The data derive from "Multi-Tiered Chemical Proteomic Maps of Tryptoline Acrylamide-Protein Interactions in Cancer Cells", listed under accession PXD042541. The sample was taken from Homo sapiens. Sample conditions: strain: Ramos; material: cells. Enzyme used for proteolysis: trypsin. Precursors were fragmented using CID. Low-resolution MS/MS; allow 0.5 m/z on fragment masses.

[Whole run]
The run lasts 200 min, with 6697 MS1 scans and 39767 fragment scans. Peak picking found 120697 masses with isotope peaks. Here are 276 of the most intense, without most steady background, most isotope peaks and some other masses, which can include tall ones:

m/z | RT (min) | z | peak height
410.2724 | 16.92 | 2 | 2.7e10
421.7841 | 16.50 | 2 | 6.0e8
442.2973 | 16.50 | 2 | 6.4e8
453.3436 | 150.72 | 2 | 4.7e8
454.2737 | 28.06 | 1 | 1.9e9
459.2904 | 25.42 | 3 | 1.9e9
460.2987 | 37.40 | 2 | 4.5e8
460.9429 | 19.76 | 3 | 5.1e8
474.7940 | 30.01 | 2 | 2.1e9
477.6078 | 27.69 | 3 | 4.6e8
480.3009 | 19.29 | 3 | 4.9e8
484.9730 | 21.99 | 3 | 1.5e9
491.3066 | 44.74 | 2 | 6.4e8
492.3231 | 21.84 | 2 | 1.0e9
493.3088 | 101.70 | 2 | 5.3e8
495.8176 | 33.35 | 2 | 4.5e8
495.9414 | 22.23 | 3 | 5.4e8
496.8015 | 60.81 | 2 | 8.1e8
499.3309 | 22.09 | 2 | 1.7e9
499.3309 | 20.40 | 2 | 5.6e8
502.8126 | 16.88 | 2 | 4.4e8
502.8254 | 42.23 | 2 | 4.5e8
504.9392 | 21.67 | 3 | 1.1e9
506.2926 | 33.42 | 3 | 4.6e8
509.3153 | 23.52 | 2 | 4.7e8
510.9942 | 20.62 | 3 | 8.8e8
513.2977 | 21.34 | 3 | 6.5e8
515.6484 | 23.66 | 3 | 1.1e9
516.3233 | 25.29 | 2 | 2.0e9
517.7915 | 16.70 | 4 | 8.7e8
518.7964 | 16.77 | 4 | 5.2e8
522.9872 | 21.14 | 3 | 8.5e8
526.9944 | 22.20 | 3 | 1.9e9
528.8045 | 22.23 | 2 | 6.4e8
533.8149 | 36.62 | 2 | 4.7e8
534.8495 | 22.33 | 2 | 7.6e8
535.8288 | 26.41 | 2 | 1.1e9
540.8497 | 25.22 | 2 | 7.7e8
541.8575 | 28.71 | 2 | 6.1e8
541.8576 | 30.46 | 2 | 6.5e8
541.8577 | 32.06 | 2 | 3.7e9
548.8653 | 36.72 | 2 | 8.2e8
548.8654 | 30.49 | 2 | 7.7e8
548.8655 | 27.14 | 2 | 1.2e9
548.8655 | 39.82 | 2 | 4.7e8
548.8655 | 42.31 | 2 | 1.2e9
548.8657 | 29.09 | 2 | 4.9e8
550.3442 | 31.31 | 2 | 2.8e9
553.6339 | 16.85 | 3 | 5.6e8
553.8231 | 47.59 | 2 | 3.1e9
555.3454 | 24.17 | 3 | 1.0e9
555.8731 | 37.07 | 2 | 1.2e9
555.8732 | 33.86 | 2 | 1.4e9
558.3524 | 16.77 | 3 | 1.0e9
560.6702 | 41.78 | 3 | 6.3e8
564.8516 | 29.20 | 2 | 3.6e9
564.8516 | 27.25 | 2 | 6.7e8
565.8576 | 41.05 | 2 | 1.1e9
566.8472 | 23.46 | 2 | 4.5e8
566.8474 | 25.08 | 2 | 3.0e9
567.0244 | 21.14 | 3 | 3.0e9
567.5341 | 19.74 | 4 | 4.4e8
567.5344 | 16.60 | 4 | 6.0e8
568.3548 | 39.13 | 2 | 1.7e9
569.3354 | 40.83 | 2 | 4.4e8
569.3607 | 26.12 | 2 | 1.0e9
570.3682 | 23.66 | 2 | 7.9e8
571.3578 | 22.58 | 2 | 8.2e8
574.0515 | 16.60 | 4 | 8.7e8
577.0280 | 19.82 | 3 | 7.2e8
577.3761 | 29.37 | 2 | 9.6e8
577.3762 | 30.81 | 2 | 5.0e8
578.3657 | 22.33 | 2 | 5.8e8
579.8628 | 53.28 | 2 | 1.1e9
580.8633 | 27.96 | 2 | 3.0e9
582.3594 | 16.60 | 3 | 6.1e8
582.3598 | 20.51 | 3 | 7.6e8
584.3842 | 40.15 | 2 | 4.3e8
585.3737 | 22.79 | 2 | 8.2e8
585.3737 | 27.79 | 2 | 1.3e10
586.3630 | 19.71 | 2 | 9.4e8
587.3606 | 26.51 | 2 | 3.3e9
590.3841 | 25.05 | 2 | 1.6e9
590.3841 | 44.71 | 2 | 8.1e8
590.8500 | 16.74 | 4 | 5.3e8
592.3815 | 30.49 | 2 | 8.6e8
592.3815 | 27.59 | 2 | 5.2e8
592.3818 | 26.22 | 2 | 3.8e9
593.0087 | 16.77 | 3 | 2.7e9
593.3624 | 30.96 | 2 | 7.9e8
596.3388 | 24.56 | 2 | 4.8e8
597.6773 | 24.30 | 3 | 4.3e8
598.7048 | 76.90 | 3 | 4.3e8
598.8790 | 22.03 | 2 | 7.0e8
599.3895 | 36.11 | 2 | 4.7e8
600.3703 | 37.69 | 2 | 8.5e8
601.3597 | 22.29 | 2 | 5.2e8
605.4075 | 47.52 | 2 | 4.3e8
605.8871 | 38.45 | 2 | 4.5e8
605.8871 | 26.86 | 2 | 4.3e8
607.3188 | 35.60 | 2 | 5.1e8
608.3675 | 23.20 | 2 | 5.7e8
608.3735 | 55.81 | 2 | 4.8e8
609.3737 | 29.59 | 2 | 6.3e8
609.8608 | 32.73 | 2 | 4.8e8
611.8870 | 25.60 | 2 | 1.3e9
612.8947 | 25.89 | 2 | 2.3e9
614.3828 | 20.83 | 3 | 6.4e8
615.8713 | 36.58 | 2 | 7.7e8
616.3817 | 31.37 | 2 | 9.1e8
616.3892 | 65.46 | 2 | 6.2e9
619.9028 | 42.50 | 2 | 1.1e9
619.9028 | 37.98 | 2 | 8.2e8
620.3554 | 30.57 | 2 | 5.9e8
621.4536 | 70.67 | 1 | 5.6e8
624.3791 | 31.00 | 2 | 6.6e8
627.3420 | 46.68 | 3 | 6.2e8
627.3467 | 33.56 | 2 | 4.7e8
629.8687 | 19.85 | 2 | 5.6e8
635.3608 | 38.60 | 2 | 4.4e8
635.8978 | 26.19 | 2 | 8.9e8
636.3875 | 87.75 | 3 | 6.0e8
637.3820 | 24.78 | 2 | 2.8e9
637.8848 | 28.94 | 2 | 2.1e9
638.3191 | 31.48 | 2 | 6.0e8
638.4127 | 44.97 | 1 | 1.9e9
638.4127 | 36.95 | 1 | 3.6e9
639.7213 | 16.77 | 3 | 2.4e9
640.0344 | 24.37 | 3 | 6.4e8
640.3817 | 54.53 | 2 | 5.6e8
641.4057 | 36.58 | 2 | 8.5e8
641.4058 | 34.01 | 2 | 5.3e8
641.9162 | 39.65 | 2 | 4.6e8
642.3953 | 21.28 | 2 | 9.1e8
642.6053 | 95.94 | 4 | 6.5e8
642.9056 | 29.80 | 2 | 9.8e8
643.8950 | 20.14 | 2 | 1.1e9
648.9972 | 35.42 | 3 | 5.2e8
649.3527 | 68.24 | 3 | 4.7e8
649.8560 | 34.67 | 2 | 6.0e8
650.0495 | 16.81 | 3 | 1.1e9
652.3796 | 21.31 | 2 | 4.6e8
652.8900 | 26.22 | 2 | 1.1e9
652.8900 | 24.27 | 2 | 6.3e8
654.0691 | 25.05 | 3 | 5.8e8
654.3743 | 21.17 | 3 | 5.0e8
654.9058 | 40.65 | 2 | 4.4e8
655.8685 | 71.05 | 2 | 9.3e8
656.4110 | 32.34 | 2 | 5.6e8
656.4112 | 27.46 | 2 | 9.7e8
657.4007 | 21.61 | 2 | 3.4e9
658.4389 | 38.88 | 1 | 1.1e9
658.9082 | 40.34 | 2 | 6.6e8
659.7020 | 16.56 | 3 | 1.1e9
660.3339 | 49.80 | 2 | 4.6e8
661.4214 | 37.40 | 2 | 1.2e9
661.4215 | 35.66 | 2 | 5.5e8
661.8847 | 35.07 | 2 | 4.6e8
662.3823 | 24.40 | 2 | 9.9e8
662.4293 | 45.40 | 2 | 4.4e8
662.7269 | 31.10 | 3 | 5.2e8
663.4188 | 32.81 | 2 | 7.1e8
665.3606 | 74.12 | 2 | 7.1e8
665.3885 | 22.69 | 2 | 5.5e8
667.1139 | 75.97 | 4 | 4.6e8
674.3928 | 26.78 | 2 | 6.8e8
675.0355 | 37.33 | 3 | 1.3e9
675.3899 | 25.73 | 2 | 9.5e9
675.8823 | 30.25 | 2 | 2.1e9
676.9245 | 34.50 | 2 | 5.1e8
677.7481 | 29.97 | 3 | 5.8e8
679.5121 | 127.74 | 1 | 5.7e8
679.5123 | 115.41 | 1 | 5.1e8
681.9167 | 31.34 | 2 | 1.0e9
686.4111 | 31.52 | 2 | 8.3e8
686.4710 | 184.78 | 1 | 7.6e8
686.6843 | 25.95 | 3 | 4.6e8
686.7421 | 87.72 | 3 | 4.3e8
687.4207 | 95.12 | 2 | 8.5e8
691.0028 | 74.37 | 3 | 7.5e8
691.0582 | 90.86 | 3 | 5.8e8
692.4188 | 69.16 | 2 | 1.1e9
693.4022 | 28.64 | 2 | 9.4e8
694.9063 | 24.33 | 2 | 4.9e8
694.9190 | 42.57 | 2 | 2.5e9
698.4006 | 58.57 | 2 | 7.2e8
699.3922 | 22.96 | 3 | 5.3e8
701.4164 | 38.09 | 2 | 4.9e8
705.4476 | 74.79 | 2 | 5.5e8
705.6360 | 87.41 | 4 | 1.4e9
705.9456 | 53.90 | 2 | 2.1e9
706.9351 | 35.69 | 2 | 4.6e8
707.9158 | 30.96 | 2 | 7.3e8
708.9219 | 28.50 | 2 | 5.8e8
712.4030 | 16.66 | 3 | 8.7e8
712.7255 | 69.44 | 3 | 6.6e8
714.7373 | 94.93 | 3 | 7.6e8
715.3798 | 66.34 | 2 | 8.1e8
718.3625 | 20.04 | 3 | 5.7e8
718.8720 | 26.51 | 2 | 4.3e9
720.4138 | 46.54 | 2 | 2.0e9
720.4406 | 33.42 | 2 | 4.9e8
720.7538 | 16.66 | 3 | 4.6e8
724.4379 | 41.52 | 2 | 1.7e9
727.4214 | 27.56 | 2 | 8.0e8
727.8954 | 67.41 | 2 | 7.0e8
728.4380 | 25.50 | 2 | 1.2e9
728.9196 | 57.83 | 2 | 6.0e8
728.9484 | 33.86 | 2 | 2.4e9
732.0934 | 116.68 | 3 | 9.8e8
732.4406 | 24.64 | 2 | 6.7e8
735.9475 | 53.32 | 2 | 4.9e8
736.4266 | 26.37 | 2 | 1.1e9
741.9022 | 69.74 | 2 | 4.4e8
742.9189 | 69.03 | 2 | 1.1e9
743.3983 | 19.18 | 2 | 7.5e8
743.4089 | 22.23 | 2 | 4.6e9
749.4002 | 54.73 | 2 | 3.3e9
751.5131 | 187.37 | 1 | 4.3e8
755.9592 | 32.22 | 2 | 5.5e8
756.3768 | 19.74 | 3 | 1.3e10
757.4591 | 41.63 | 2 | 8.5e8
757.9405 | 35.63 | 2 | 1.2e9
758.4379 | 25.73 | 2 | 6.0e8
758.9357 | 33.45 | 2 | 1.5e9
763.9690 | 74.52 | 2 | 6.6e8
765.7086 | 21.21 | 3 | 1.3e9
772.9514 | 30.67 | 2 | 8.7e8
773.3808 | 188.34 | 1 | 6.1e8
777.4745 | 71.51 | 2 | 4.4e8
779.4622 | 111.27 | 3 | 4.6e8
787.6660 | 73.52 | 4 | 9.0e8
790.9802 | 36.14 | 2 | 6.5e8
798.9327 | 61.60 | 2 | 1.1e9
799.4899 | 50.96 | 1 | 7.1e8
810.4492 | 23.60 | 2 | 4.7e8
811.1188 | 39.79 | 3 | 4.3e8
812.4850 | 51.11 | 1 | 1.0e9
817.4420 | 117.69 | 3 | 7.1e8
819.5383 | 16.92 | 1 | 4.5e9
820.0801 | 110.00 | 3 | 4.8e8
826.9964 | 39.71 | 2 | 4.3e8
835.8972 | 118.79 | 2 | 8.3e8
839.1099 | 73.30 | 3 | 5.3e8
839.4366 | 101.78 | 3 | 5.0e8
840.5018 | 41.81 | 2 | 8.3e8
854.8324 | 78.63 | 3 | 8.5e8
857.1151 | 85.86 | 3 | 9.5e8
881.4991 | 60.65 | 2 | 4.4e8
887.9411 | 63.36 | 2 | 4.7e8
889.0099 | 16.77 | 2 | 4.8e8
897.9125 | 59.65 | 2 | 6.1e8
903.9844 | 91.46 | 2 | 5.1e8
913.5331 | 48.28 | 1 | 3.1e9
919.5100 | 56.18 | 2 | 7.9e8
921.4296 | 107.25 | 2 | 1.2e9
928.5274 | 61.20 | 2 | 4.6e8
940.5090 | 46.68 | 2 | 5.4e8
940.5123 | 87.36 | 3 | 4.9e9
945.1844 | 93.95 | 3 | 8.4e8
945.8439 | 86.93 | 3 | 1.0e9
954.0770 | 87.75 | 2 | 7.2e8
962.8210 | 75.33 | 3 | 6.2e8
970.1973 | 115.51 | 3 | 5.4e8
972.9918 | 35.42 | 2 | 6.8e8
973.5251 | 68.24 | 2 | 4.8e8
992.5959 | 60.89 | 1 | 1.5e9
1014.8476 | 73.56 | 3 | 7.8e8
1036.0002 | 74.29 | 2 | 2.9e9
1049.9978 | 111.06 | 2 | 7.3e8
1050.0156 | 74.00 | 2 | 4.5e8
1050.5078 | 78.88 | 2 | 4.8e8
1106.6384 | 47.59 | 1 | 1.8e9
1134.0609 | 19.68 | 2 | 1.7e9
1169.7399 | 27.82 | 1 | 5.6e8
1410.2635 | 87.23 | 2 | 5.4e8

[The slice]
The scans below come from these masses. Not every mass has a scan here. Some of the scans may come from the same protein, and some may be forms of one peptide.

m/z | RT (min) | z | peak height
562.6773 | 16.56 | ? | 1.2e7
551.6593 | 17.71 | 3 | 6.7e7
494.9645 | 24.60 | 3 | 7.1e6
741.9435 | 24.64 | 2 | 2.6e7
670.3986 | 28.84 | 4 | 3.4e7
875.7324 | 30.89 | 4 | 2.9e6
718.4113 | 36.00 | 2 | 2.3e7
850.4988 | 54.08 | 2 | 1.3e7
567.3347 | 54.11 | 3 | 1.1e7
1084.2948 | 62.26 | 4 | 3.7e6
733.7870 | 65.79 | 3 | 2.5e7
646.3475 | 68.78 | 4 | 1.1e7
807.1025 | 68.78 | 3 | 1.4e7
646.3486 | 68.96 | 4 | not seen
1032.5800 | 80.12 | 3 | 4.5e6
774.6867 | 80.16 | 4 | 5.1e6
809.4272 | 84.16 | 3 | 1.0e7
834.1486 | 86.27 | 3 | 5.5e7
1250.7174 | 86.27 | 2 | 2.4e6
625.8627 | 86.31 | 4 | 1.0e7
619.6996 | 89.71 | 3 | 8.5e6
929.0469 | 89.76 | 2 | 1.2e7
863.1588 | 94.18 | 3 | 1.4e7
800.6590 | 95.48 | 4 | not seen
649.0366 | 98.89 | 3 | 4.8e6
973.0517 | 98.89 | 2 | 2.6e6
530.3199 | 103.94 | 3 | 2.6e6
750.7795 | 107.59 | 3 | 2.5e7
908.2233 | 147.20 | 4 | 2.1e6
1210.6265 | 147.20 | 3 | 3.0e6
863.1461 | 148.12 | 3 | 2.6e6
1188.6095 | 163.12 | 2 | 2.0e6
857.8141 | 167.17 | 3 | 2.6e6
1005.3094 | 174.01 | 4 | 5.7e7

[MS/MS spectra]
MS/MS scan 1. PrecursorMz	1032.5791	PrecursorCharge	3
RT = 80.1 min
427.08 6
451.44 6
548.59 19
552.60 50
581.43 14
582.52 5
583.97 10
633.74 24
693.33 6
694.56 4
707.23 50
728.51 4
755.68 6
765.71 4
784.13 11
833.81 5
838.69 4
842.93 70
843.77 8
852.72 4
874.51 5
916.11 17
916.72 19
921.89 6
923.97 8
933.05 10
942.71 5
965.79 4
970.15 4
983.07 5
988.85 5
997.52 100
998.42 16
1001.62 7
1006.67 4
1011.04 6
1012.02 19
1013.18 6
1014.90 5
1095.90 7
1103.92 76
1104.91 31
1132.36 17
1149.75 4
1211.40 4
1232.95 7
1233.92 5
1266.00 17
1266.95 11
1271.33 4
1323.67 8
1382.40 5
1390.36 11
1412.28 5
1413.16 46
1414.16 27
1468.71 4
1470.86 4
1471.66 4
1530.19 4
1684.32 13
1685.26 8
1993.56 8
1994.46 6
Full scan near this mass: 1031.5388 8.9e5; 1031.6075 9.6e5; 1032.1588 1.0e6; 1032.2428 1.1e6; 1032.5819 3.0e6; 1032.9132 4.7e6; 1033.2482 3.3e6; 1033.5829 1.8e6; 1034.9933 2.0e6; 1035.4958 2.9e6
Explained peaks: 451.44 [y1] | 838.69 [y6] | 1006.67 [y8] | 1103.92 [y9] | 552.60 [y9++] | 1232.95 [y10] | 1530.19 [y13] | 765.71 [y13++] | 1684.32 [y15] | 842.93 [y15++] | 916.11 [y16++] | 965.79 [y17++] | 852.72 [b2] | 427.08 [b2++] | 1095.90 [b5] | 548.59 [b5++] | 583.97 [b6++] | 1266.00 [b7] | 633.74 [b7++] | 1413.16 [b8] | 707.23 [b8++] | 755.68 [b9++] | 784.13 [b10++] | 1993.56 [b14] | 997.52 [b14++] | 1323.67 [b22++] | 833.81 [y15-H2O++] | 923.97 [b13-H2O++] | 1104.91 [y9 isotope] | 1233.92 [y10 isotope] | 1266.95 [b7 isotope] | 1414.16 [b8 isotope] | 1685.26 [y15 isotope] | 1994.46 [b14 isotope]
Best candidate: (+304.21)-K(+304.21)DGADAVFPGPSLEPPAGSSGVK(+304.21), confident
Protein: Rho GTPase-activating protein 45 (ARHGAP45, Q92619)

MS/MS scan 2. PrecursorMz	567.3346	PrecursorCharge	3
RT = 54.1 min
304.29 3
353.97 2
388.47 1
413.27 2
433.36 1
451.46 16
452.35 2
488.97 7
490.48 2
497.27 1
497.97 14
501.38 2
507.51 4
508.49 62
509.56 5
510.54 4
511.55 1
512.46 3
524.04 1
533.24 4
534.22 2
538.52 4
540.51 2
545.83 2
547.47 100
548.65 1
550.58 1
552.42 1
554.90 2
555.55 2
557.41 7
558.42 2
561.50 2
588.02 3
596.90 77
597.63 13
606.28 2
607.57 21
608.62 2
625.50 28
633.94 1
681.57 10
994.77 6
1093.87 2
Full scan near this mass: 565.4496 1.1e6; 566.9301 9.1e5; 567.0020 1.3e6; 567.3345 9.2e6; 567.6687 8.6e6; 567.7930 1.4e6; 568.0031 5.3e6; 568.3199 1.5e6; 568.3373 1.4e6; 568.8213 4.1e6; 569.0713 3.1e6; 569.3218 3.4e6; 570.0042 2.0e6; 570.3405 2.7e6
Explained peaks: 451.46 [y1] | 508.49 [y2] | 607.57 [y3] | 304.29 [y3++] | 681.57 [b3] | 994.77 [b6] | 497.97 [b6++] | 1093.87 [b7] | 547.47 [b7++] | 596.90 [b8++] | 490.48 [y2-H2O] | 488.97 [b6-H2O++] | 538.52 [b7-H2O++] | 588.02 [b8-H2O++] | 625.50 [b9++ or y9-H2O++] | 452.35 [y1 isotope] | 509.56 [y2 isotope] | 608.62 [y3 isotope]
Best candidate: (+304.21)-QTFPSEVVGK(+304.21), confident
Protein: Telomere-associated protein RIF1 (RIF1, Q5UIP0)

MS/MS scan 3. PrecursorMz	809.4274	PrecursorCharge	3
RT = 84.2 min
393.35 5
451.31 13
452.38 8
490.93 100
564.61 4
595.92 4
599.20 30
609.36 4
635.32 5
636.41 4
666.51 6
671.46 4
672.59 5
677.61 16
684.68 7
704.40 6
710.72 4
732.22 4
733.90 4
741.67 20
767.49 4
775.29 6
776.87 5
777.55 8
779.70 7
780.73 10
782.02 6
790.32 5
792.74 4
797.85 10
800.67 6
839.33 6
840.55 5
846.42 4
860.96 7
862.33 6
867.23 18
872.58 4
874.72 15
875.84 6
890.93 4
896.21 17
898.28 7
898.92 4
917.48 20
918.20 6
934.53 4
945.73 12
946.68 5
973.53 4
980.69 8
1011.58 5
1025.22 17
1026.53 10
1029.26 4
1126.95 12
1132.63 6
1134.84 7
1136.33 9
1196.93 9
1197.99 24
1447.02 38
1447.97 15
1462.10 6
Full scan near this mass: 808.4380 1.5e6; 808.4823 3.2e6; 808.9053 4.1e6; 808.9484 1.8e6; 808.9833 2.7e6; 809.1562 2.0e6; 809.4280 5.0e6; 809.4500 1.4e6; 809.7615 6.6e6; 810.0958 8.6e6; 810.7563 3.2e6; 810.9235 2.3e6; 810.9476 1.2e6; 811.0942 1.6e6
Explained peaks: 704.40 [y6] | 874.72 [y8] | 945.73 [y9] | 1447.02 [y13] | 890.93 [y16++] | 980.69 [b6] | 490.93 [b6++] | 677.61 [b9++] | 741.67 [b10++] | 862.33 [b13++] | 1126.95 [b18++] | 800.67 [y7-NH3] | 875.84 [y8 isotope] | 946.68 [y9 isotope] | 1447.97 [y13 isotope]
Best candidate: (+304.21)-RVSFADPIYQAGLADDIDR, probable
Protein: Telomere-associated protein RIF1 (RIF1, Q5UIP0)

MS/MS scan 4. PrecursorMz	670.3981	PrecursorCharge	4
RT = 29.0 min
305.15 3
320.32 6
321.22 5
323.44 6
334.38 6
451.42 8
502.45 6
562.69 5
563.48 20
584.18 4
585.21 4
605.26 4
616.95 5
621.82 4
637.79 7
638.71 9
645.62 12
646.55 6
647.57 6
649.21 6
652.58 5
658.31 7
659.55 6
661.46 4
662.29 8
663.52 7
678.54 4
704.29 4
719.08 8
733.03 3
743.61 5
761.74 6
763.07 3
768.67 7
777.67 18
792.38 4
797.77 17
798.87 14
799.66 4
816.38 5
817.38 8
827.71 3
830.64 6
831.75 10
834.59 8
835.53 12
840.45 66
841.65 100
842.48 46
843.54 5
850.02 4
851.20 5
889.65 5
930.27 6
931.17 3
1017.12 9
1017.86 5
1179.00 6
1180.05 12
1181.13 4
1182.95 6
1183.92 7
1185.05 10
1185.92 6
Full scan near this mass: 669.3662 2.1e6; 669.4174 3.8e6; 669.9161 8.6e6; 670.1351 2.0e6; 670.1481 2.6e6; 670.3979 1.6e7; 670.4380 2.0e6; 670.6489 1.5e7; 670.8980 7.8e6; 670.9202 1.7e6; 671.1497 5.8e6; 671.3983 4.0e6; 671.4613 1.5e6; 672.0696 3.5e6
Explained peaks: 451.42 [y1] | 831.75 [y9++] | 777.67 [b12++] | 645.62 [b4-H2O] | 563.48 [y4++ or y2-NH3] | 646.55 [b4-H2O isotope]
Best candidate: (+304.21)-ASAETPRPQPVDK(+304.21)LEK(+304.21), confident
Protein: RING finger protein 214 (RNF214, Q8ND24)

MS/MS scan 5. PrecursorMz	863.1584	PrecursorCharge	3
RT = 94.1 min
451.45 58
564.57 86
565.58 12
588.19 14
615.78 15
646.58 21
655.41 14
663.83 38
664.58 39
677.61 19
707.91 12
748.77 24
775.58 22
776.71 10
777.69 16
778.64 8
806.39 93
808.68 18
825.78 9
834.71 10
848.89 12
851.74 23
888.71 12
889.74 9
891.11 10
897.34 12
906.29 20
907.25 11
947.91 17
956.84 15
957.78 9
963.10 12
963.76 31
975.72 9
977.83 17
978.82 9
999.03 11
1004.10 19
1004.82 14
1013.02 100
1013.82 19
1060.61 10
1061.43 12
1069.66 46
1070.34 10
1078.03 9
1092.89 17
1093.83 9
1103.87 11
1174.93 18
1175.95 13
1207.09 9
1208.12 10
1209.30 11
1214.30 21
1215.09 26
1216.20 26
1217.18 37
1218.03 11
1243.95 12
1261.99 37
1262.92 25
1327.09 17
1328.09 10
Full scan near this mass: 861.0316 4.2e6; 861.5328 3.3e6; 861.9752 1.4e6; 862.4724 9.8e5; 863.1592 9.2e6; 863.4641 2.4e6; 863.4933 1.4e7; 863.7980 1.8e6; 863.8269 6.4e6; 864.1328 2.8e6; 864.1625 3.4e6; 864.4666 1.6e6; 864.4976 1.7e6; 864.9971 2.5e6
Explained peaks: 451.45 [y1] | 564.57 [y2] | 663.83 [y3] | 777.69 [y4] | 977.83 [y6] | 1092.89 [y7] | 615.78 [y8++] | 1327.09 [y9] | 1078.03 [y17++] | 646.58 [b3] | 775.58 [b4] | 888.71 [b5] | 975.72 [b6] | 1103.87 [b7] | 1174.93 [b8] | 1261.99 [b9] | 748.77 [b11++] | 806.39 [b12++] | 906.29 [b14++] | 1013.02 [b16++] | 897.34 [b14-H2O++] | 565.58 [y2 isotope] | 776.71 [b4 isotope] | 778.64 [y4 isotope] | 889.74 [b5 isotope] | 978.82 [y6 isotope] | 1093.83 [y7 isotope] | 1175.95 [b8 isotope] | 1262.92 [b9 isotope] | 1328.09 [y9 isotope]
Best candidate: (+304.21)-ELVELSQASPHDISNVLK(+304.21), confident
Protein: Rho GTPase-activating protein 45 (ARHGAP45, Q92619)

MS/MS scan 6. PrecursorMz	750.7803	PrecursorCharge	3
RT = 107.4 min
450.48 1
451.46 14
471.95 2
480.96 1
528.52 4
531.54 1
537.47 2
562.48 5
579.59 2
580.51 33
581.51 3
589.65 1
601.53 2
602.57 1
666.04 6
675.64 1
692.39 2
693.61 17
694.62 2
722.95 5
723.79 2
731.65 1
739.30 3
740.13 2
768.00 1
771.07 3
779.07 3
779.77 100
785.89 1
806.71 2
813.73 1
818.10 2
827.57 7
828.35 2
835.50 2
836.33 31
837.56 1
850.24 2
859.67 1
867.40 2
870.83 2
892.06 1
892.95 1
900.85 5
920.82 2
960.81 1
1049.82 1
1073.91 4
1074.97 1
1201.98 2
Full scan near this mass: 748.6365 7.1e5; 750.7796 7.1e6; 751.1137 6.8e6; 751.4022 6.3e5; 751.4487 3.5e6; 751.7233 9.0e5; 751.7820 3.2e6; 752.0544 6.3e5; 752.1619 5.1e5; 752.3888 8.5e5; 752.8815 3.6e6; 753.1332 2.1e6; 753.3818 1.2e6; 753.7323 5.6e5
Explained peaks: 451.46 [y1] | 580.51 [y2] | 693.61 [y3] | 920.82 [y5] | 1073.91 [b7] | 537.47 [b7++] | 666.04 [b9++] | 722.95 [b10++] | 779.77 [b11++] | 836.33 [b12++] | 900.85 [b13++] | 562.48 [y2-H2O] | 528.52 [b7-H2O++] | 581.51 [y2 isotope] | 694.62 [y3 isotope] | 1074.97 [b7 isotope]
Best candidate: (+304.21)-LIAEQTLQENLIEK(+304.21), confident
Protein: Telomere-associated protein RIF1 (RIF1, Q5UIP0)

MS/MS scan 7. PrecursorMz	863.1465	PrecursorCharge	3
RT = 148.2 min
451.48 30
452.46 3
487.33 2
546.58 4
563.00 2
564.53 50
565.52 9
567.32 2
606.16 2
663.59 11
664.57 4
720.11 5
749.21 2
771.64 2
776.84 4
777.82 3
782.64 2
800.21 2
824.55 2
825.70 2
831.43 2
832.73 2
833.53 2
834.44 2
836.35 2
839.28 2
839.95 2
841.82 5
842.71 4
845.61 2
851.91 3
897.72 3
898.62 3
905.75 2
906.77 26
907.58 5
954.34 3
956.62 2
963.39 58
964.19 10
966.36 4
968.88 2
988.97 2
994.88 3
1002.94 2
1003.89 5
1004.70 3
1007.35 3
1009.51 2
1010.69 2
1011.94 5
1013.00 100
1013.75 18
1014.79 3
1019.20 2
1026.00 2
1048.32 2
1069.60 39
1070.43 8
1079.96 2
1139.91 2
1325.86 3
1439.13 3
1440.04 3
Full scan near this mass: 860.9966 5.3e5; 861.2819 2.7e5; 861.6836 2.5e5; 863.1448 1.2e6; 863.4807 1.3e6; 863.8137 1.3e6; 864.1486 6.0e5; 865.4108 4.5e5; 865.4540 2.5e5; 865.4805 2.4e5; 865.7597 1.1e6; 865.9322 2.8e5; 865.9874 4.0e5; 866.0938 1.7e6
Explained peaks: 451.48 [y1] | 564.53 [y2] | 663.59 [y3] | 776.84 [y4] | 905.75 [y5] | 825.70 [b4] | 1010.69 [b6] | 1325.86 [b9] | 720.11 [b10++] | 906.77 [b13++] | 963.39 [b14++] | 1013.00 [b15++] | 546.58 [y2-H2O] | 897.72 [b13-H2O++] | 452.46 [y1 isotope] | 565.52 [y2 isotope] | 664.57 [y3 isotope]
Best candidate: (+304.21)-LLFM(+15.99)ANEADLDEELVIK(+304.21), confident
Protein: Translation initiation factor eIF2B subunit gamma (EIF2B3, Q9NR50)

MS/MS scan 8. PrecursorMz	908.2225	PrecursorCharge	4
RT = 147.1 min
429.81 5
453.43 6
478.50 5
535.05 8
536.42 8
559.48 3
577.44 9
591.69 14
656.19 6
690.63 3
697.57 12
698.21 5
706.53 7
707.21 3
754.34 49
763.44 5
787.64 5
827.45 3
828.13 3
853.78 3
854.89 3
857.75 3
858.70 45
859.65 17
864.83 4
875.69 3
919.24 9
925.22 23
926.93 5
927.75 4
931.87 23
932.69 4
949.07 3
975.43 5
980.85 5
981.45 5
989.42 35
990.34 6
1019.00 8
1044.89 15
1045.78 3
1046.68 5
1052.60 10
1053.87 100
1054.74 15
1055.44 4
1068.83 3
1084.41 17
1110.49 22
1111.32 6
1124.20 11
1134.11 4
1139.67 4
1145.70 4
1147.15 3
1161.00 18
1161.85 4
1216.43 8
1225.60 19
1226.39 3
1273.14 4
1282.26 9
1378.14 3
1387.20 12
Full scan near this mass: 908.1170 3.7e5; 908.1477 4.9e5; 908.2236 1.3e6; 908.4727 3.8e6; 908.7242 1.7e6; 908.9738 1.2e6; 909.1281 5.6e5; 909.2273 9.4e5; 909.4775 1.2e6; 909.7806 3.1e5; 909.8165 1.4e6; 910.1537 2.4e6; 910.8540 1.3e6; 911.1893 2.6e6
Explained peaks: 690.63 [y6] | 931.87 [y18++] | 989.42 [y19++] | 1053.87 [y20++] | 1110.49 [y21++] | 1161.00 [y22++] | 925.22 [y26+++] | 1019.00 [y29+++] | 787.64 [b5] | 858.70 [b6] | 1068.83 [b8] | 591.69 [b9++] | 577.44 [y5 or b3] | 1044.89 [y20-H2O++ or y20-NH3++] | 859.65 [b6 isotope]
Best candidate: (+304.21)-GQSPLAPLLETLEDPSASHGGQTDAYLTLTSR, probable
Protein: Telomere-associated protein RIF1 (RIF1, Q5UIP0)

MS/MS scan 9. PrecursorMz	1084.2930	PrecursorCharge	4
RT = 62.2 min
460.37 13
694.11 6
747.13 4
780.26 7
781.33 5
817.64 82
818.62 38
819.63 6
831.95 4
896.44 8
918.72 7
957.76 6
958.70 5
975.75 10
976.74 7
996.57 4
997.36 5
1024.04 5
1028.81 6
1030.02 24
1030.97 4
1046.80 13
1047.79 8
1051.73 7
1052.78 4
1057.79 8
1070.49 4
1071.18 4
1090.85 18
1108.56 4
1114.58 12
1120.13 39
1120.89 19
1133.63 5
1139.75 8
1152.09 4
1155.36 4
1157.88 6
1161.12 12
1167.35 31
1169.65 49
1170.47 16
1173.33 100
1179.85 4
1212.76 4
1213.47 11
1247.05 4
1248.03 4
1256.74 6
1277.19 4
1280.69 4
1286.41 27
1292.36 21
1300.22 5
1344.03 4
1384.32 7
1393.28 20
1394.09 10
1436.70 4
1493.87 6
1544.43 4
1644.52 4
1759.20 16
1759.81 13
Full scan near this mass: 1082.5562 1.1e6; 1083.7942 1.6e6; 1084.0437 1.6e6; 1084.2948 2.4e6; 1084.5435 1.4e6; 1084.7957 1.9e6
Explained peaks: 460.37 [y4] | 817.64 [y7] | 918.72 [y8] | 975.75 [y9] | 1046.80 [y10] | 694.11 [b7++] | 896.44 [b11++] | 997.36 [b13++] | 1120.13 [b15++] | 1169.65 [b16++] | 1213.47 [b17++] | 1256.74 [b18++] | 1344.03 [b20++] | 1393.28 [b21++] | 1493.87 [b23++] | 1544.43 [b24++] | 1644.52 [b26++] | 1759.20 [b29++] | 957.76 [y9-H2O] | 1028.81 [y10-H2O] | 818.62 [y7 isotope] | 976.74 [y9 isotope] | 1047.79 [y10 isotope]
Best candidate: (+304.21)-K(+304.21)TSTEC(+57.02)ASSTEN(+0.98)SFVVSSSSVSNTTVAGTPPYPTSR at M+1, probable
Protein: Telomere-associated protein RIF1 (RIF1, Q5UIP0)

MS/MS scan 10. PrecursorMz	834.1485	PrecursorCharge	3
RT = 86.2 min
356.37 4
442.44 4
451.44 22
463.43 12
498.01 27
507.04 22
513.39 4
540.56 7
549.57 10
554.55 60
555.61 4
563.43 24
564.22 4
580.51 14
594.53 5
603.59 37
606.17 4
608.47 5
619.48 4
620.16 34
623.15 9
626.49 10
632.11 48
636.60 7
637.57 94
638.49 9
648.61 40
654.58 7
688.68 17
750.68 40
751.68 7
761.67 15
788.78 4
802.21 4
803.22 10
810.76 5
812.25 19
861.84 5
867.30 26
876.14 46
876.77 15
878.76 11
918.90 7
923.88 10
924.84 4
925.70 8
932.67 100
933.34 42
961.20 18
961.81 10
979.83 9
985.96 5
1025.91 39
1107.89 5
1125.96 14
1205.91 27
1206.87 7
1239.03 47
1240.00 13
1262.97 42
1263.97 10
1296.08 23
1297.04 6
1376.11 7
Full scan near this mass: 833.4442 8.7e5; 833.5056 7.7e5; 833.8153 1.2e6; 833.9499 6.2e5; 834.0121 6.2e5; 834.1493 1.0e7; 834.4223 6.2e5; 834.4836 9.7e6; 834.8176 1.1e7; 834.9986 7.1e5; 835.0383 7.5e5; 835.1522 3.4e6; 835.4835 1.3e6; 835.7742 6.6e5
Explained peaks: 451.44 [y1] | 580.51 [y2] | 637.57 [y3] | 750.68 [y4] | 878.76 [y5] | 979.83 [y6] | 1205.91 [y8] | 603.59 [y8++] | 1262.97 [y9] | 632.11 [y9++] | 1376.11 [y10] | 688.68 [y10++] | 788.78 [y12++] | 442.44 [b1] | 654.58 [b3] | 356.37 [b4++] | 810.76 [b5] | 925.70 [b6] | 463.43 [b6++] | 507.04 [b7++] | 1125.96 [b8] | 1239.03 [b9] | 620.16 [b9++] | 1296.08 [b10] | 648.61 [b10++] | 761.67 [b12++] | 812.25 [b13++] | 876.14 [b14++] | 932.67 [b15++] | 961.20 [b16++] | 1025.91 [b17++] | 861.84 [y5-NH3] | 623.15 [y9-H2O++] | 636.60 [b3-H2O] | 1107.89 [b8-H2O] | 803.22 [b13-H2O++] | 867.30 [b14-H2O++] | 563.43 [b8++ or y2-NH3] | 638.49 [y3 isotope] | 751.68 [y4 isotope] | 1206.87 [y8 isotope] | 1240.00 [b9 isotope] | 1263.97 [y9 isotope] | 1297.04 [b10 isotope]
Best candidate: (+304.21)-HLVGVDSLIGPETQIGEK(+304.21), confident
Protein: Translation initiation factor eIF2B subunit gamma (EIF2B3, Q9NR50)

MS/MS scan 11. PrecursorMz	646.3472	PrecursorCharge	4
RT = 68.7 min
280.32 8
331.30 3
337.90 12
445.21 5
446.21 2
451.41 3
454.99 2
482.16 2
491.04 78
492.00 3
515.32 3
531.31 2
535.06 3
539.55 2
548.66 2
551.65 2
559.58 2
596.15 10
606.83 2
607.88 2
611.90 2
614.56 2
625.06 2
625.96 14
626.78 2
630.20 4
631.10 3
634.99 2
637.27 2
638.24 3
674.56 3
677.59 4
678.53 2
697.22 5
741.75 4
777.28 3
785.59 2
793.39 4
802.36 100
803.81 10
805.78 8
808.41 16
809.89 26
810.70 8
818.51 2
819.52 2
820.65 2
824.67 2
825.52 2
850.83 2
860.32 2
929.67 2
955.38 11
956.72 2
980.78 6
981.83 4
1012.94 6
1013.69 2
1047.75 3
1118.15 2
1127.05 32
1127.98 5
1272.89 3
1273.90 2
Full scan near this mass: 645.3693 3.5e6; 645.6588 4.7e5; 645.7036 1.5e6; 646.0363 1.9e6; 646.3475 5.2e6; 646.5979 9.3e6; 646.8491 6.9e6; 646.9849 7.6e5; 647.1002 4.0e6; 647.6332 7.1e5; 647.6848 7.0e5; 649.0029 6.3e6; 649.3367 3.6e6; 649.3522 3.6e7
Against scan 3, the neutral mass is about 156.10 Da heavier. The peaks in common include that scan's b6++, b9++, b10++ and b18++.
Explained peaks: 331.30 [y2] | 280.32 [y4++] | 337.90 [y5++] | 802.36 [y14++] | 535.06 [y14+++] | 491.04 [b6++] | 596.15 [b8++] | 677.59 [b9++] | 741.75 [b10++] | 805.78 [b12++] | 1127.05 [b18++] | 803.81 [b19+++] | 955.38 [b15++ or y8-H2O]
Best candidate: (+304.21)-RVSFADPIYQAGLADDIDRR, confident
Protein: Telomere-associated protein RIF1 (RIF1, Q5UIP0)

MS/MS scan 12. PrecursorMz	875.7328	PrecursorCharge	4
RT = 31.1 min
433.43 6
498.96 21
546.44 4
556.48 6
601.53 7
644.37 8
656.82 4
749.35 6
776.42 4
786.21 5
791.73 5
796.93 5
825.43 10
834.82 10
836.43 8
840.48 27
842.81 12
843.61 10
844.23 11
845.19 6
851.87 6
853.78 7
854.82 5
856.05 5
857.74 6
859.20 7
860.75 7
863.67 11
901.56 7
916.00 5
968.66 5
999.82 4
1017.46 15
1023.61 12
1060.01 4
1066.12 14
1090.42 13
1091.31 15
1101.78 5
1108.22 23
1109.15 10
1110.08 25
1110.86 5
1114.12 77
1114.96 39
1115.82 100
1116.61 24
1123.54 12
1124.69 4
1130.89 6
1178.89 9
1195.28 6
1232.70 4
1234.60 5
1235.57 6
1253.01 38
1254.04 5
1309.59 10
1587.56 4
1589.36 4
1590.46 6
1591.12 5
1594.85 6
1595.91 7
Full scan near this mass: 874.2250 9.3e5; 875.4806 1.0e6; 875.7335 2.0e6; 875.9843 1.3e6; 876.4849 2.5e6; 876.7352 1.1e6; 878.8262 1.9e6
Explained peaks: 498.96 [y3++] | 556.48 [y4++] | 901.56 [y7++] | 1123.54 [y11++] | 834.82 [y13+++] | 863.67 [y14+++] | 1023.61 [y19+++] | 825.43 [b5] | 656.82 [b10++] | 1066.12 [b14++] | 1195.28 [b16++] | 1253.01 [b17++] | 1309.59 [b18++] | 1114.12 [y11-H2O++] | 776.42 [b12-H2O++] | 1017.46 [b19+++ or y19-H2O+++]
Best candidate: (+304.21)-QFSSASSQQGQEEK(+304.21)EEDLK(+304.21)K(+304.21), confident
Protein: Translation initiation factor eIF2B subunit gamma (EIF2B3, Q9NR50)

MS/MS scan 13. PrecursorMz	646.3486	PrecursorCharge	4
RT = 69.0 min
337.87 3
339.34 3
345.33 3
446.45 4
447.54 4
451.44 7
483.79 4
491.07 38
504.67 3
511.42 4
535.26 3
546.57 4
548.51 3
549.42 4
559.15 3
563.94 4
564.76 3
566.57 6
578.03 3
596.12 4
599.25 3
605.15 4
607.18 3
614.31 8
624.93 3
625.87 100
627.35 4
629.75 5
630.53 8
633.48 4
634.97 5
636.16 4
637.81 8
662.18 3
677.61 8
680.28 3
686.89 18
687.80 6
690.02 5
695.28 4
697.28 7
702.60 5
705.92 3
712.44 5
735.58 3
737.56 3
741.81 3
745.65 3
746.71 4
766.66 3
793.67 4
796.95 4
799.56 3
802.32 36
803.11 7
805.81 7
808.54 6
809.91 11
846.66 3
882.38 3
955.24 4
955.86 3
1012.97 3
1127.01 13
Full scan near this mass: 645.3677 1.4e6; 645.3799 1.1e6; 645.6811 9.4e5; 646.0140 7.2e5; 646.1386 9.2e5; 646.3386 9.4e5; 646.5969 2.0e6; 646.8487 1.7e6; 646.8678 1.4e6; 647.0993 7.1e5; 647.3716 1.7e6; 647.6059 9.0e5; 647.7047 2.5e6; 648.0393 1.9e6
Same precursor as scan 11 and at about the same time. Shared peaks include that scan's b6++, b9++, b18++ and y14++.
Explained peaks: 802.32 [y14++] | 491.07 [b6++] | 677.61 [b9++] | 1127.01 [b18++] | 630.53 [b3-NH3]
Best candidate: (+304.21)-RVSFADPIYQAGLADDIDRR, probable
Protein: Telomere-associated protein RIF1 (RIF1, Q5UIP0)

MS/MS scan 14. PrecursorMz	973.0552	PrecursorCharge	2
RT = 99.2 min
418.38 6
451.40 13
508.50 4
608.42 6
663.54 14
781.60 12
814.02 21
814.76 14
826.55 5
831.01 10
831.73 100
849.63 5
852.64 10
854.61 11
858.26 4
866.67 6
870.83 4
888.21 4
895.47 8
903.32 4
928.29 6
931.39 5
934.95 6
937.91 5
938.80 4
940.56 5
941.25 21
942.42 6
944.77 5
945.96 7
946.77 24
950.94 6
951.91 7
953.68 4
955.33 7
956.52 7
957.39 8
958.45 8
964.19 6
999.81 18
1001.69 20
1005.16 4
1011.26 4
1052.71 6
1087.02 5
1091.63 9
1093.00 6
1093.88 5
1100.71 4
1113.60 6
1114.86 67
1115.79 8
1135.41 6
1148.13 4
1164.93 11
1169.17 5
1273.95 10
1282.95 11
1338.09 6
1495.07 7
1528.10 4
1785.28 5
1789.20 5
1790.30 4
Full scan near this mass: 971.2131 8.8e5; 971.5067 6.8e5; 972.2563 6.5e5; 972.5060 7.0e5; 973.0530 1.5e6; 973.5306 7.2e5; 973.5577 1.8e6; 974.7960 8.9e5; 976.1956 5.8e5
Explained peaks: 451.40 [y1] | 508.50 [y2] | 831.73 [y5] | 944.77 [y6] | 1091.63 [y7] | 1338.09 [y9] | 608.42 [b3] | 854.61 [b5] | 1001.69 [b6] | 1114.86 [b7] | 1495.07 [b11] | 814.76 [y5-NH3] | 826.55 [a5] | 964.19 [parent-H2O++] | 1115.79 [b7 isotope]
Best candidate: (+304.21)-STDFVFIPPEGK(+304.21), probable
Protein: Telomere-associated protein RIF1 (RIF1, Q5UIP0)

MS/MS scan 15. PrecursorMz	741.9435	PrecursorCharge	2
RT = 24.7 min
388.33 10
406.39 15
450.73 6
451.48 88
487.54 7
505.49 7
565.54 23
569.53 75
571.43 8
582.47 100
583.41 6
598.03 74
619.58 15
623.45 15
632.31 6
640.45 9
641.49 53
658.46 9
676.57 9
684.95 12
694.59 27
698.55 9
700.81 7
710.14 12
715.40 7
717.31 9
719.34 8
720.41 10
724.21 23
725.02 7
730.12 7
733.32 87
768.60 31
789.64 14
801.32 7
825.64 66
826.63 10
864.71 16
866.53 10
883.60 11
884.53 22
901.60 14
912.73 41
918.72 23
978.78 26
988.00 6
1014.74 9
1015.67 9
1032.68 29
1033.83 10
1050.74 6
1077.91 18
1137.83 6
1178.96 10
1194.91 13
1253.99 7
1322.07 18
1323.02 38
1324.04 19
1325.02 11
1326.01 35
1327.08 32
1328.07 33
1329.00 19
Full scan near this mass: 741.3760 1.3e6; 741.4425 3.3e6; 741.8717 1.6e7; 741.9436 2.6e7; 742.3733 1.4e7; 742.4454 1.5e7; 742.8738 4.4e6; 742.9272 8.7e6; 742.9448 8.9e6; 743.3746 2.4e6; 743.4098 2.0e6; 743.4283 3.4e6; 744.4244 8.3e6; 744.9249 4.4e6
Explained peaks: 451.48 [y1] | 565.54 [y2] | 694.59 [y3] | 864.71 [y5] | 978.78 [y6] | 1077.91 [y7] | 406.39 [b1] | 505.49 [b2] | 619.58 [b3] | 676.57 [b4] | 789.64 [b5] | 918.72 [b6] | 1032.68 [b7] | 487.54 [b2-H2O] | 658.46 [b4-H2O] | 901.60 [b6-NH3] | 1014.74 [b7-H2O] | 733.32 [parent-H2O++] | 1033.83 [b7 isotope]
Best candidate: (+304.21)-TVNGIENK(+304.21), confident
Protein: Telomere-associated protein RIF1 (RIF1, Q5UIP0)

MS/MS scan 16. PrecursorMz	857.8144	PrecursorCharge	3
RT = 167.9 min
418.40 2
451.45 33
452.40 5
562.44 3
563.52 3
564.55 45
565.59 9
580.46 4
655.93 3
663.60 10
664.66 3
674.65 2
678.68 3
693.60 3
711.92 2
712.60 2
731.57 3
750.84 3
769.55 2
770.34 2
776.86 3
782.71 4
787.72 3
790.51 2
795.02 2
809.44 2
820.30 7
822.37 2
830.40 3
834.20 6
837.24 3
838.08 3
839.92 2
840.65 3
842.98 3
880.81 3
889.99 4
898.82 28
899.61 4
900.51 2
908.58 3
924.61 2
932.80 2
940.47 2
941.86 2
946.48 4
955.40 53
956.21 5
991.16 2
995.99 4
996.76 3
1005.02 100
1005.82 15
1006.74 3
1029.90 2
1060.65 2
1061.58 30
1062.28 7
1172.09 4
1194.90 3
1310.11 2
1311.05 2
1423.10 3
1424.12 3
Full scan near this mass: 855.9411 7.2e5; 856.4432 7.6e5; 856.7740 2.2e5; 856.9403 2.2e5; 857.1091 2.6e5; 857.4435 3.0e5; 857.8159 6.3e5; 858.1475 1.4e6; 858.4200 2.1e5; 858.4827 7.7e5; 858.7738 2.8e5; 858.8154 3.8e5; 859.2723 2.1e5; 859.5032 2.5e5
Against scan 7, this peptide measures about 16.00 Da lighter. The peaks in common include scan 7's y1, y2, y3 and y4. Shifted by that mass, divided by the ion's charge: that scan's b13++ to 898.82, b14++ to 955.40.
Explained peaks: 451.45 [y1] | 564.55 [y2] | 663.60 [y3] | 776.86 [y4] | 418.40 [b1] | 678.68 [b3] | 880.81 [b5] | 1194.90 [b8] | 769.55 [b11++] | 834.20 [b12++] | 898.82 [b13++] | 955.40 [b14++] | 452.40 [y1 isotope] | 565.59 [y2 isotope] | 664.66 [y3 isotope]
Best candidate: (+304.21)-LLFMANEADLDEELVIK(+304.21), confident
Protein: Translation initiation factor eIF2B subunit gamma (EIF2B3, Q9NR50)

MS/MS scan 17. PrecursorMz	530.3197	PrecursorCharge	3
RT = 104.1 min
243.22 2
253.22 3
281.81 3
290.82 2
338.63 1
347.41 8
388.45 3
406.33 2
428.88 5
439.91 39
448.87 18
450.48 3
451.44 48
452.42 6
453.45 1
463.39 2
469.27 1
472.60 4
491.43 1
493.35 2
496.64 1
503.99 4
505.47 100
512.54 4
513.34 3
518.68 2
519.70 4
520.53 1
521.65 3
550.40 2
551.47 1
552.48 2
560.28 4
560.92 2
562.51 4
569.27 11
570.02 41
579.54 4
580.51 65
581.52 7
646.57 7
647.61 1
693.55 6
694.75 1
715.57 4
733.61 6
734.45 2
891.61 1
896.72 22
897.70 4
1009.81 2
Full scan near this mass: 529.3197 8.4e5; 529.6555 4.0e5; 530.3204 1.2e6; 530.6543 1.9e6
Explained peaks: 451.44 [y1] | 580.51 [y2] | 693.55 [y3] | 347.41 [y3++] | 428.88 [y4++] | 472.60 [y5++] | 646.57 [b3] | 733.61 [b4] | 896.72 [b5] | 448.87 [b5++] | 1009.81 [b6] | 570.02 [b7++] | 562.51 [y2-H2O] | 463.39 [y5-H2O++] | 715.57 [b4-H2O] | 439.91 [b5-H2O++] | 560.92 [b7-H2O++] | 505.47 [a2 or b6++] | 452.42 [y1 isotope] | 581.52 [y2 isotope] | 647.61 [b3 isotope] | 694.75 [y3 isotope] | 734.45 [b4 isotope] | 897.70 [b5 isotope]
Best candidate: (+304.21)-DLISYLEK(+304.21), likely; else (+304.21)-LLSDYIEK(+304.21), unlikely
More than one peptide fits the precursor and some of the fragments.
Protein: Rho GTPase-activating protein 45 (ARHGAP45, Q92619) (or a close relative), if the peptide is right

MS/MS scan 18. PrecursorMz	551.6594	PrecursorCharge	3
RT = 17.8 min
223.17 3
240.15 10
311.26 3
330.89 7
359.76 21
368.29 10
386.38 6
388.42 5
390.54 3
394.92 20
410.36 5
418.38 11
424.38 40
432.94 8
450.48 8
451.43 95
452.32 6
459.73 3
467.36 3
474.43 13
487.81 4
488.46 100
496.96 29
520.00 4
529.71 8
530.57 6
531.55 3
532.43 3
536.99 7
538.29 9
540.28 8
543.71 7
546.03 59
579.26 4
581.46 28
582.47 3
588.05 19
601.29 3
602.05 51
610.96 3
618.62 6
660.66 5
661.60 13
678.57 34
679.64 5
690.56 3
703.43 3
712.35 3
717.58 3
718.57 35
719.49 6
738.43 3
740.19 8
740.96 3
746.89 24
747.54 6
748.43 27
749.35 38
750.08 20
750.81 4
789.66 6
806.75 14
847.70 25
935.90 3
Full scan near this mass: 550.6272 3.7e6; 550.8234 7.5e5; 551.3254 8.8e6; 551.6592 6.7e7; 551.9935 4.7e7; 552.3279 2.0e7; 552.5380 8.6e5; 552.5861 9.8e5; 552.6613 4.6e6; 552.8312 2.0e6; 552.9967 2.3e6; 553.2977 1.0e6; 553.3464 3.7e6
Explained peaks: 451.43 [y1] | 678.57 [y3] | 806.75 [y4] | 536.99 [y6++] | 618.62 [y7++] | 418.38 [b1] | 581.46 [b2] | 718.57 [b3] | 359.76 [b3++] | 847.70 [b4] | 424.38 [b4++] | 488.46 [b5++] | 602.05 [b7++] | 661.60 [y3-NH3] | 690.56 [a3] | 546.03 [parent-H2O+++] | 452.32 [y1 isotope] | 582.47 [b2 isotope] | 679.64 [y3 isotope] | 719.49 [b3 isotope]
Best candidate: (+304.21)-IYHEQQVK(+304.21), confident
Protein: Telomere-associated protein RIF1 (RIF1, Q5UIP0)

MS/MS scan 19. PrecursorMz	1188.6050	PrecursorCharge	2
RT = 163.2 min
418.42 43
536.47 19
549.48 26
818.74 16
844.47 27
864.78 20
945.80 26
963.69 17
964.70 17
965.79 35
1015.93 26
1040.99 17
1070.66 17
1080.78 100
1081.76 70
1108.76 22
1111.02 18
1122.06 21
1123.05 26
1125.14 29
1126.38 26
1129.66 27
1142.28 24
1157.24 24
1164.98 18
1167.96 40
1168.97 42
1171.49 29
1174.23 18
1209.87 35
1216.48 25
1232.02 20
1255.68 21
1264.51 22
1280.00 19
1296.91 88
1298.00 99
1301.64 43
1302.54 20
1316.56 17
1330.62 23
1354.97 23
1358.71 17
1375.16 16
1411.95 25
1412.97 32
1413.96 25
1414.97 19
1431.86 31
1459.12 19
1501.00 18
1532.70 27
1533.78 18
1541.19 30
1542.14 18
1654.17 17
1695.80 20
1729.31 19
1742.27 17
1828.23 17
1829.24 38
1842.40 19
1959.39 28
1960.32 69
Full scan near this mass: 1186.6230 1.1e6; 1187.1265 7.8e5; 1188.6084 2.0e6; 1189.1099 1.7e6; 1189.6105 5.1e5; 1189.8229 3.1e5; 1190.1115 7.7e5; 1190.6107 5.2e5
Explained peaks: 536.47 [y4] | 963.69 [y8] | 1111.02 [y9] | 1167.96 [y10] | 1296.91 [y11] | 1411.95 [y12] | 1541.19 [y13] | 1654.17 [y14] | 1828.23 [y16] | 1959.39 [y17] | 418.42 [b1] | 549.48 [b2] | 965.79 [b6] | 1080.78 [b7] | 1209.87 [b8] | 1501.00 [b11] | 945.80 [y8-H2O] | 818.74 [b5-H2O] | 1081.76 [b7 isotope] | 1542.14 [y13 isotope]
Best candidate: (+304.21)-IMSSLEDEGFSNLLFVDR, confident
Protein: Telomere-associated protein RIF1 (RIF1, Q5UIP0)

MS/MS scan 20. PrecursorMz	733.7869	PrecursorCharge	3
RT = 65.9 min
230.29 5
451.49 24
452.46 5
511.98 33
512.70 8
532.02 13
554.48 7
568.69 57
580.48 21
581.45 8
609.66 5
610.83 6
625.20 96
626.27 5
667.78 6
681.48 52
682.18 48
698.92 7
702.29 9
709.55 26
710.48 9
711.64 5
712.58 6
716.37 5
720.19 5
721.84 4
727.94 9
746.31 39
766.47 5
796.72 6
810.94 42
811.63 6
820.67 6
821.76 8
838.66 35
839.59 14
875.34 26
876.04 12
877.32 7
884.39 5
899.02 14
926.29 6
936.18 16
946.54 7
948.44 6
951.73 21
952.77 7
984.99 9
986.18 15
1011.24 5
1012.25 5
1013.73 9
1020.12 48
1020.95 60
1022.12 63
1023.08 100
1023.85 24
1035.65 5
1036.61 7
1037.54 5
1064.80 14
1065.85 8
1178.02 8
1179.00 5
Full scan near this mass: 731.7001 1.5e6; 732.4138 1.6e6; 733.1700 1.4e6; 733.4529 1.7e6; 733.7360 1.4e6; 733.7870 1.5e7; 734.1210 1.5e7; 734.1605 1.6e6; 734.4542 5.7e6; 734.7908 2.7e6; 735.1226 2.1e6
Explained peaks: 451.49 [y1] | 580.48 [y2] | 709.55 [y3] | 838.66 [y4] | 951.73 [y5] | 1064.80 [y6] | 899.02 [y10++] | 511.98 [b4++] | 568.69 [b5++] | 625.20 [b6++] | 681.48 [b7++] | 746.31 [b8++] | 810.94 [b9++] | 875.34 [b10++] | 820.67 [y4-H2O] | 727.94 [parent-H2O+++] | 452.46 [y1 isotope] | 581.45 [y2 isotope] | 710.48 [y3 isotope] | 839.59 [y4 isotope] | 952.77 [y5 isotope] | 1065.85 [y6 isotope]
Best candidate: (+304.21)-VK(+304.21)GEILLEEEK(+304.21), confident
Protein: Telomere-associated protein RIF1 (RIF1, Q5UIP0)

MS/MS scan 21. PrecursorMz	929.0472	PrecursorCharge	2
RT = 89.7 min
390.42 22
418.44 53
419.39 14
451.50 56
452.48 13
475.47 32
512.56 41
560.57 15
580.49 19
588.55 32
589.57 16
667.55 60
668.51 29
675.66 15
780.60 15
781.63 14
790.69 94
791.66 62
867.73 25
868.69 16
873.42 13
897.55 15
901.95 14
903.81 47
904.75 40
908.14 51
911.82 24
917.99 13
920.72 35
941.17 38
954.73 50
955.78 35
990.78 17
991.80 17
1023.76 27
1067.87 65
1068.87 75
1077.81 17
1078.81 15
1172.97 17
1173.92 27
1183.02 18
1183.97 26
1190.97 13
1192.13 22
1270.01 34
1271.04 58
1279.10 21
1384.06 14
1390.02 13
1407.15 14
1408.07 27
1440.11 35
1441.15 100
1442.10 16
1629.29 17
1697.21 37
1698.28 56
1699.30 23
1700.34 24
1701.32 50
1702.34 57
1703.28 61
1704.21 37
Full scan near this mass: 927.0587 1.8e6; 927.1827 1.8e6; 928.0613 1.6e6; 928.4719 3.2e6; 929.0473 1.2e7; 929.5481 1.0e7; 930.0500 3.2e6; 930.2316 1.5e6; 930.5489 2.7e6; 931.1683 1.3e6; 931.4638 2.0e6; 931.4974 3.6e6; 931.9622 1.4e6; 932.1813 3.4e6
Explained peaks: 451.50 [y1] | 580.49 [y2] | 667.55 [y3] | 780.60 [y4] | 867.73 [y5] | 954.73 [y6] | 1067.87 [y7] | 1183.02 [y8] | 1270.01 [y9] | 1440.11 [y11] | 418.44 [b1] | 475.47 [b2] | 588.55 [b3] | 675.66 [b4] | 790.69 [b5] | 903.81 [b6] | 990.78 [b7] | 1077.81 [b8] | 1190.97 [b9] | 1407.15 [b11] | 1172.97 [b9-H2O] | 390.42 [a1] | 560.57 [a3] | 419.39 [b1 isotope] | 452.48 [y1 isotope] | 589.57 [b3 isotope] | 668.51 [y3 isotope] | 791.66 [b5 isotope] | 868.69 [y5 isotope] | 955.78 [y6 isotope]
Best candidate: (+304.21)-IGISDISSLSEK(+304.21), confident
Protein: Telomere-associated protein RIF1 (RIF1, Q5UIP0)

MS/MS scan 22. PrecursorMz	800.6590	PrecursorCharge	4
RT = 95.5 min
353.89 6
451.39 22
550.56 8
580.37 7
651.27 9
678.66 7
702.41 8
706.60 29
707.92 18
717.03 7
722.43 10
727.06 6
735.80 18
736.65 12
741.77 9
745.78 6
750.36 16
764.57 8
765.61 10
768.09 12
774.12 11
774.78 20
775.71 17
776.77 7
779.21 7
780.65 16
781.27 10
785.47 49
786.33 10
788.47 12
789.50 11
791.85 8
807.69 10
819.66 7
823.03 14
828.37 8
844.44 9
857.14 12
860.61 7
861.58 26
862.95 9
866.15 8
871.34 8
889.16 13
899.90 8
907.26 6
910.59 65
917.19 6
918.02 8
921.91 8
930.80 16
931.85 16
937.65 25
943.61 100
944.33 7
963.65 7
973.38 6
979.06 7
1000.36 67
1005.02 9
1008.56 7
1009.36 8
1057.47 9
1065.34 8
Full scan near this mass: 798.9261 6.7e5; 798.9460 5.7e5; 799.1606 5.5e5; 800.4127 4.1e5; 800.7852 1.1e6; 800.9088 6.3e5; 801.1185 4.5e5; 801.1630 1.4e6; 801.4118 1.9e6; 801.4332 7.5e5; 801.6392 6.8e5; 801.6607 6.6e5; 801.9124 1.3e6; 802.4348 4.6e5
Explained peaks: none
Best candidate: unassigned

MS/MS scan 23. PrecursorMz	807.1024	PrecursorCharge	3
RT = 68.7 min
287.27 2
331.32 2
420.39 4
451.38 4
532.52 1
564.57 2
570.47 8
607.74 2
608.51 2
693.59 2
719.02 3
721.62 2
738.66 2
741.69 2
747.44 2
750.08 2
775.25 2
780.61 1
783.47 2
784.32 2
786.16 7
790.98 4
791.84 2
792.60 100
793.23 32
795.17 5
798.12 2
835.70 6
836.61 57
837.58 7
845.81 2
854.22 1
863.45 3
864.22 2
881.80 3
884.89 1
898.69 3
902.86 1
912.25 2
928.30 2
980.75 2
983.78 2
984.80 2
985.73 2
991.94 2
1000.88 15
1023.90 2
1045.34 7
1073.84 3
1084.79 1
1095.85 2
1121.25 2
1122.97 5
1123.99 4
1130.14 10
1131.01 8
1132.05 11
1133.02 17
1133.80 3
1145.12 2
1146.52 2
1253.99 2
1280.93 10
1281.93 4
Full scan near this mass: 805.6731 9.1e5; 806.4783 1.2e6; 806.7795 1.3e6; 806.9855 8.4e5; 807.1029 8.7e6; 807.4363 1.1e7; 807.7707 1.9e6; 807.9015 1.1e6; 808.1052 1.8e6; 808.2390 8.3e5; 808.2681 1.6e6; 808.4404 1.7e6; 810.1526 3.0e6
Explained peaks: 331.32 [y3] | 898.69 [y9] | 985.73 [y10] | 1280.93 [y13] | 719.02 [y14++] | 792.60 [y15++] | 1000.88 [y19++] | 420.39 [b1] | 608.51 [b3] | 836.61 [b5] | 570.47 [b7++] | 1045.34 [b17++] | 1073.84 [b18++] | 837.58 [b5 isotope] | 1281.93 [y13 isotope]
Best candidate: (+304.21)-DTSLDFRPVVSPANGVEGVR, confident
Protein: RING finger protein 214 (RNF214, Q8ND24)

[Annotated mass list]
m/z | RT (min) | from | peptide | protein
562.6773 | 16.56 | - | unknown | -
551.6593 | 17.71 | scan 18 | (+304.21)-IYHEQQVK(+304.21) | RIF1
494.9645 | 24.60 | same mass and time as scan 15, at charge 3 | (+304.21)-TVNGIENK(+304.21) | RIF1
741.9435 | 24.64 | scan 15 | (+304.21)-TVNGIENK(+304.21) | RIF1
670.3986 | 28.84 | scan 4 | (+304.21)-ASAETPRPQPVDK(+304.21)LEK(+304.21) | RNF214
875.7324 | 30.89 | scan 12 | (+304.21)-QFSSASSQQGQEEK(+304.21)EEDLK(+304.21)K(+304.21) | EIF2B3
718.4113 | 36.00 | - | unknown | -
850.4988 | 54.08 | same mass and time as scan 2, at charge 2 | (+304.21)-QTFPSEVVGK(+304.21) | RIF1
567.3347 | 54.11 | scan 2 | (+304.21)-QTFPSEVVGK(+304.21) | RIF1
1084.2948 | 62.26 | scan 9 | (+304.21)-K(+304.21)TSTEC(+57.02)ASSTEN(+0.98)SFVVSSSSVSNTTVAGTPPYPTSR at M+1 | RIF1
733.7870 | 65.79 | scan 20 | (+304.21)-VK(+304.21)GEILLEEEK(+304.21) | RIF1
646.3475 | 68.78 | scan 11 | (+304.21)-RVSFADPIYQAGLADDIDRR | RIF1
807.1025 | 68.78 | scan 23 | (+304.21)-DTSLDFRPVVSPANGVEGVR | RNF214
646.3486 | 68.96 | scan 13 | (+304.21)-RVSFADPIYQAGLADDIDRR | RIF1
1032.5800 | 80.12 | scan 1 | (+304.21)-K(+304.21)DGADAVFPGPSLEPPAGSSGVK(+304.21) | ARHGAP45
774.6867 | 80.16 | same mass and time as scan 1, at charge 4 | (+304.21)-K(+304.21)DGADAVFPGPSLEPPAGSSGVK(+304.21) | ARHGAP45
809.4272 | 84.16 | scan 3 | (+304.21)-RVSFADPIYQAGLADDIDR | RIF1
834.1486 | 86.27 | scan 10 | (+304.21)-HLVGVDSLIGPETQIGEK(+304.21) | EIF2B3
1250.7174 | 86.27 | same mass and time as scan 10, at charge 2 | (+304.21)-HLVGVDSLIGPETQIGEK(+304.21) | EIF2B3
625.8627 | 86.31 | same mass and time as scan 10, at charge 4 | (+304.21)-HLVGVDSLIGPETQIGEK(+304.21) | EIF2B3
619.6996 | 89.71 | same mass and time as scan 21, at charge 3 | (+304.21)-IGISDISSLSEK(+304.21) | RIF1
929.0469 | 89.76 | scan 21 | (+304.21)-IGISDISSLSEK(+304.21) | RIF1
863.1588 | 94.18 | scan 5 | (+304.21)-ELVELSQASPHDISNVLK(+304.21) | ARHGAP45
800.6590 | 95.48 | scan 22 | unknown | -
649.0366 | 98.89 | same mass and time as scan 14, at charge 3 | (+304.21)-STDFVFIPPEGK(+304.21) | RIF1
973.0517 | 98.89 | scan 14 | (+304.21)-STDFVFIPPEGK(+304.21) | RIF1
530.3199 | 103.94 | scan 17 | (+304.21)-DLISYLEK(+304.21) (uncertain) | ARHGAP45 (or a close relative), if the peptide is right
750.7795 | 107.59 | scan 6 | (+304.21)-LIAEQTLQENLIEK(+304.21) | RIF1
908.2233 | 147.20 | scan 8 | (+304.21)-GQSPLAPLLETLEDPSASHGGQTDAYLTLTSR | RIF1
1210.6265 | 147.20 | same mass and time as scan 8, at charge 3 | (+304.21)-GQSPLAPLLETLEDPSASHGGQTDAYLTLTSR | RIF1
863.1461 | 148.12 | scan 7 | (+304.21)-LLFM(+15.99)ANEADLDEELVIK(+304.21) | EIF2B3
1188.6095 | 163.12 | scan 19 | (+304.21)-IMSSLEDEGFSNLLFVDR | RIF1
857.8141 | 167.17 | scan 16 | (+304.21)-LLFMANEADLDEELVIK(+304.21) | EIF2B3
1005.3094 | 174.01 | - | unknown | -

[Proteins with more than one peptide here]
- Scans 1 and 5: 2 peptides of Rho GTPase-activating protein 45 (ARHGAP45, Q92619). These scans cover residues 35-57 and 817-834 of its 1136 residues. Scan 17 may belong here too.
- Scans 2, 3, 6, 8, 9, 11, 13, 14, 15, 18, 19, 20 and 21: 12 peptides of Telomere-associated protein RIF1 (RIF1, Q5UIP0). These scans cover residues 5-36, 126-135, 738-755, 1035-1057, 1182-1217, 1468-1481, 1700-1711, 2203-2222, 2360-2367 and 2383-2390 of its 2472 residues.
- Scans 4 and 23: 2 peptides of RING finger protein 214 (RNF214, Q8ND24). These scans cover residues 166-185 and 542-557 of its 703 residues.
- Scans 7, 10, 12 and 16: 3 peptides of Translation initiation factor eIF2B subunit gamma (EIF2B3, Q9NR50). These scans cover residues 167-183, 236-255 and 350-367 of its 452 residues.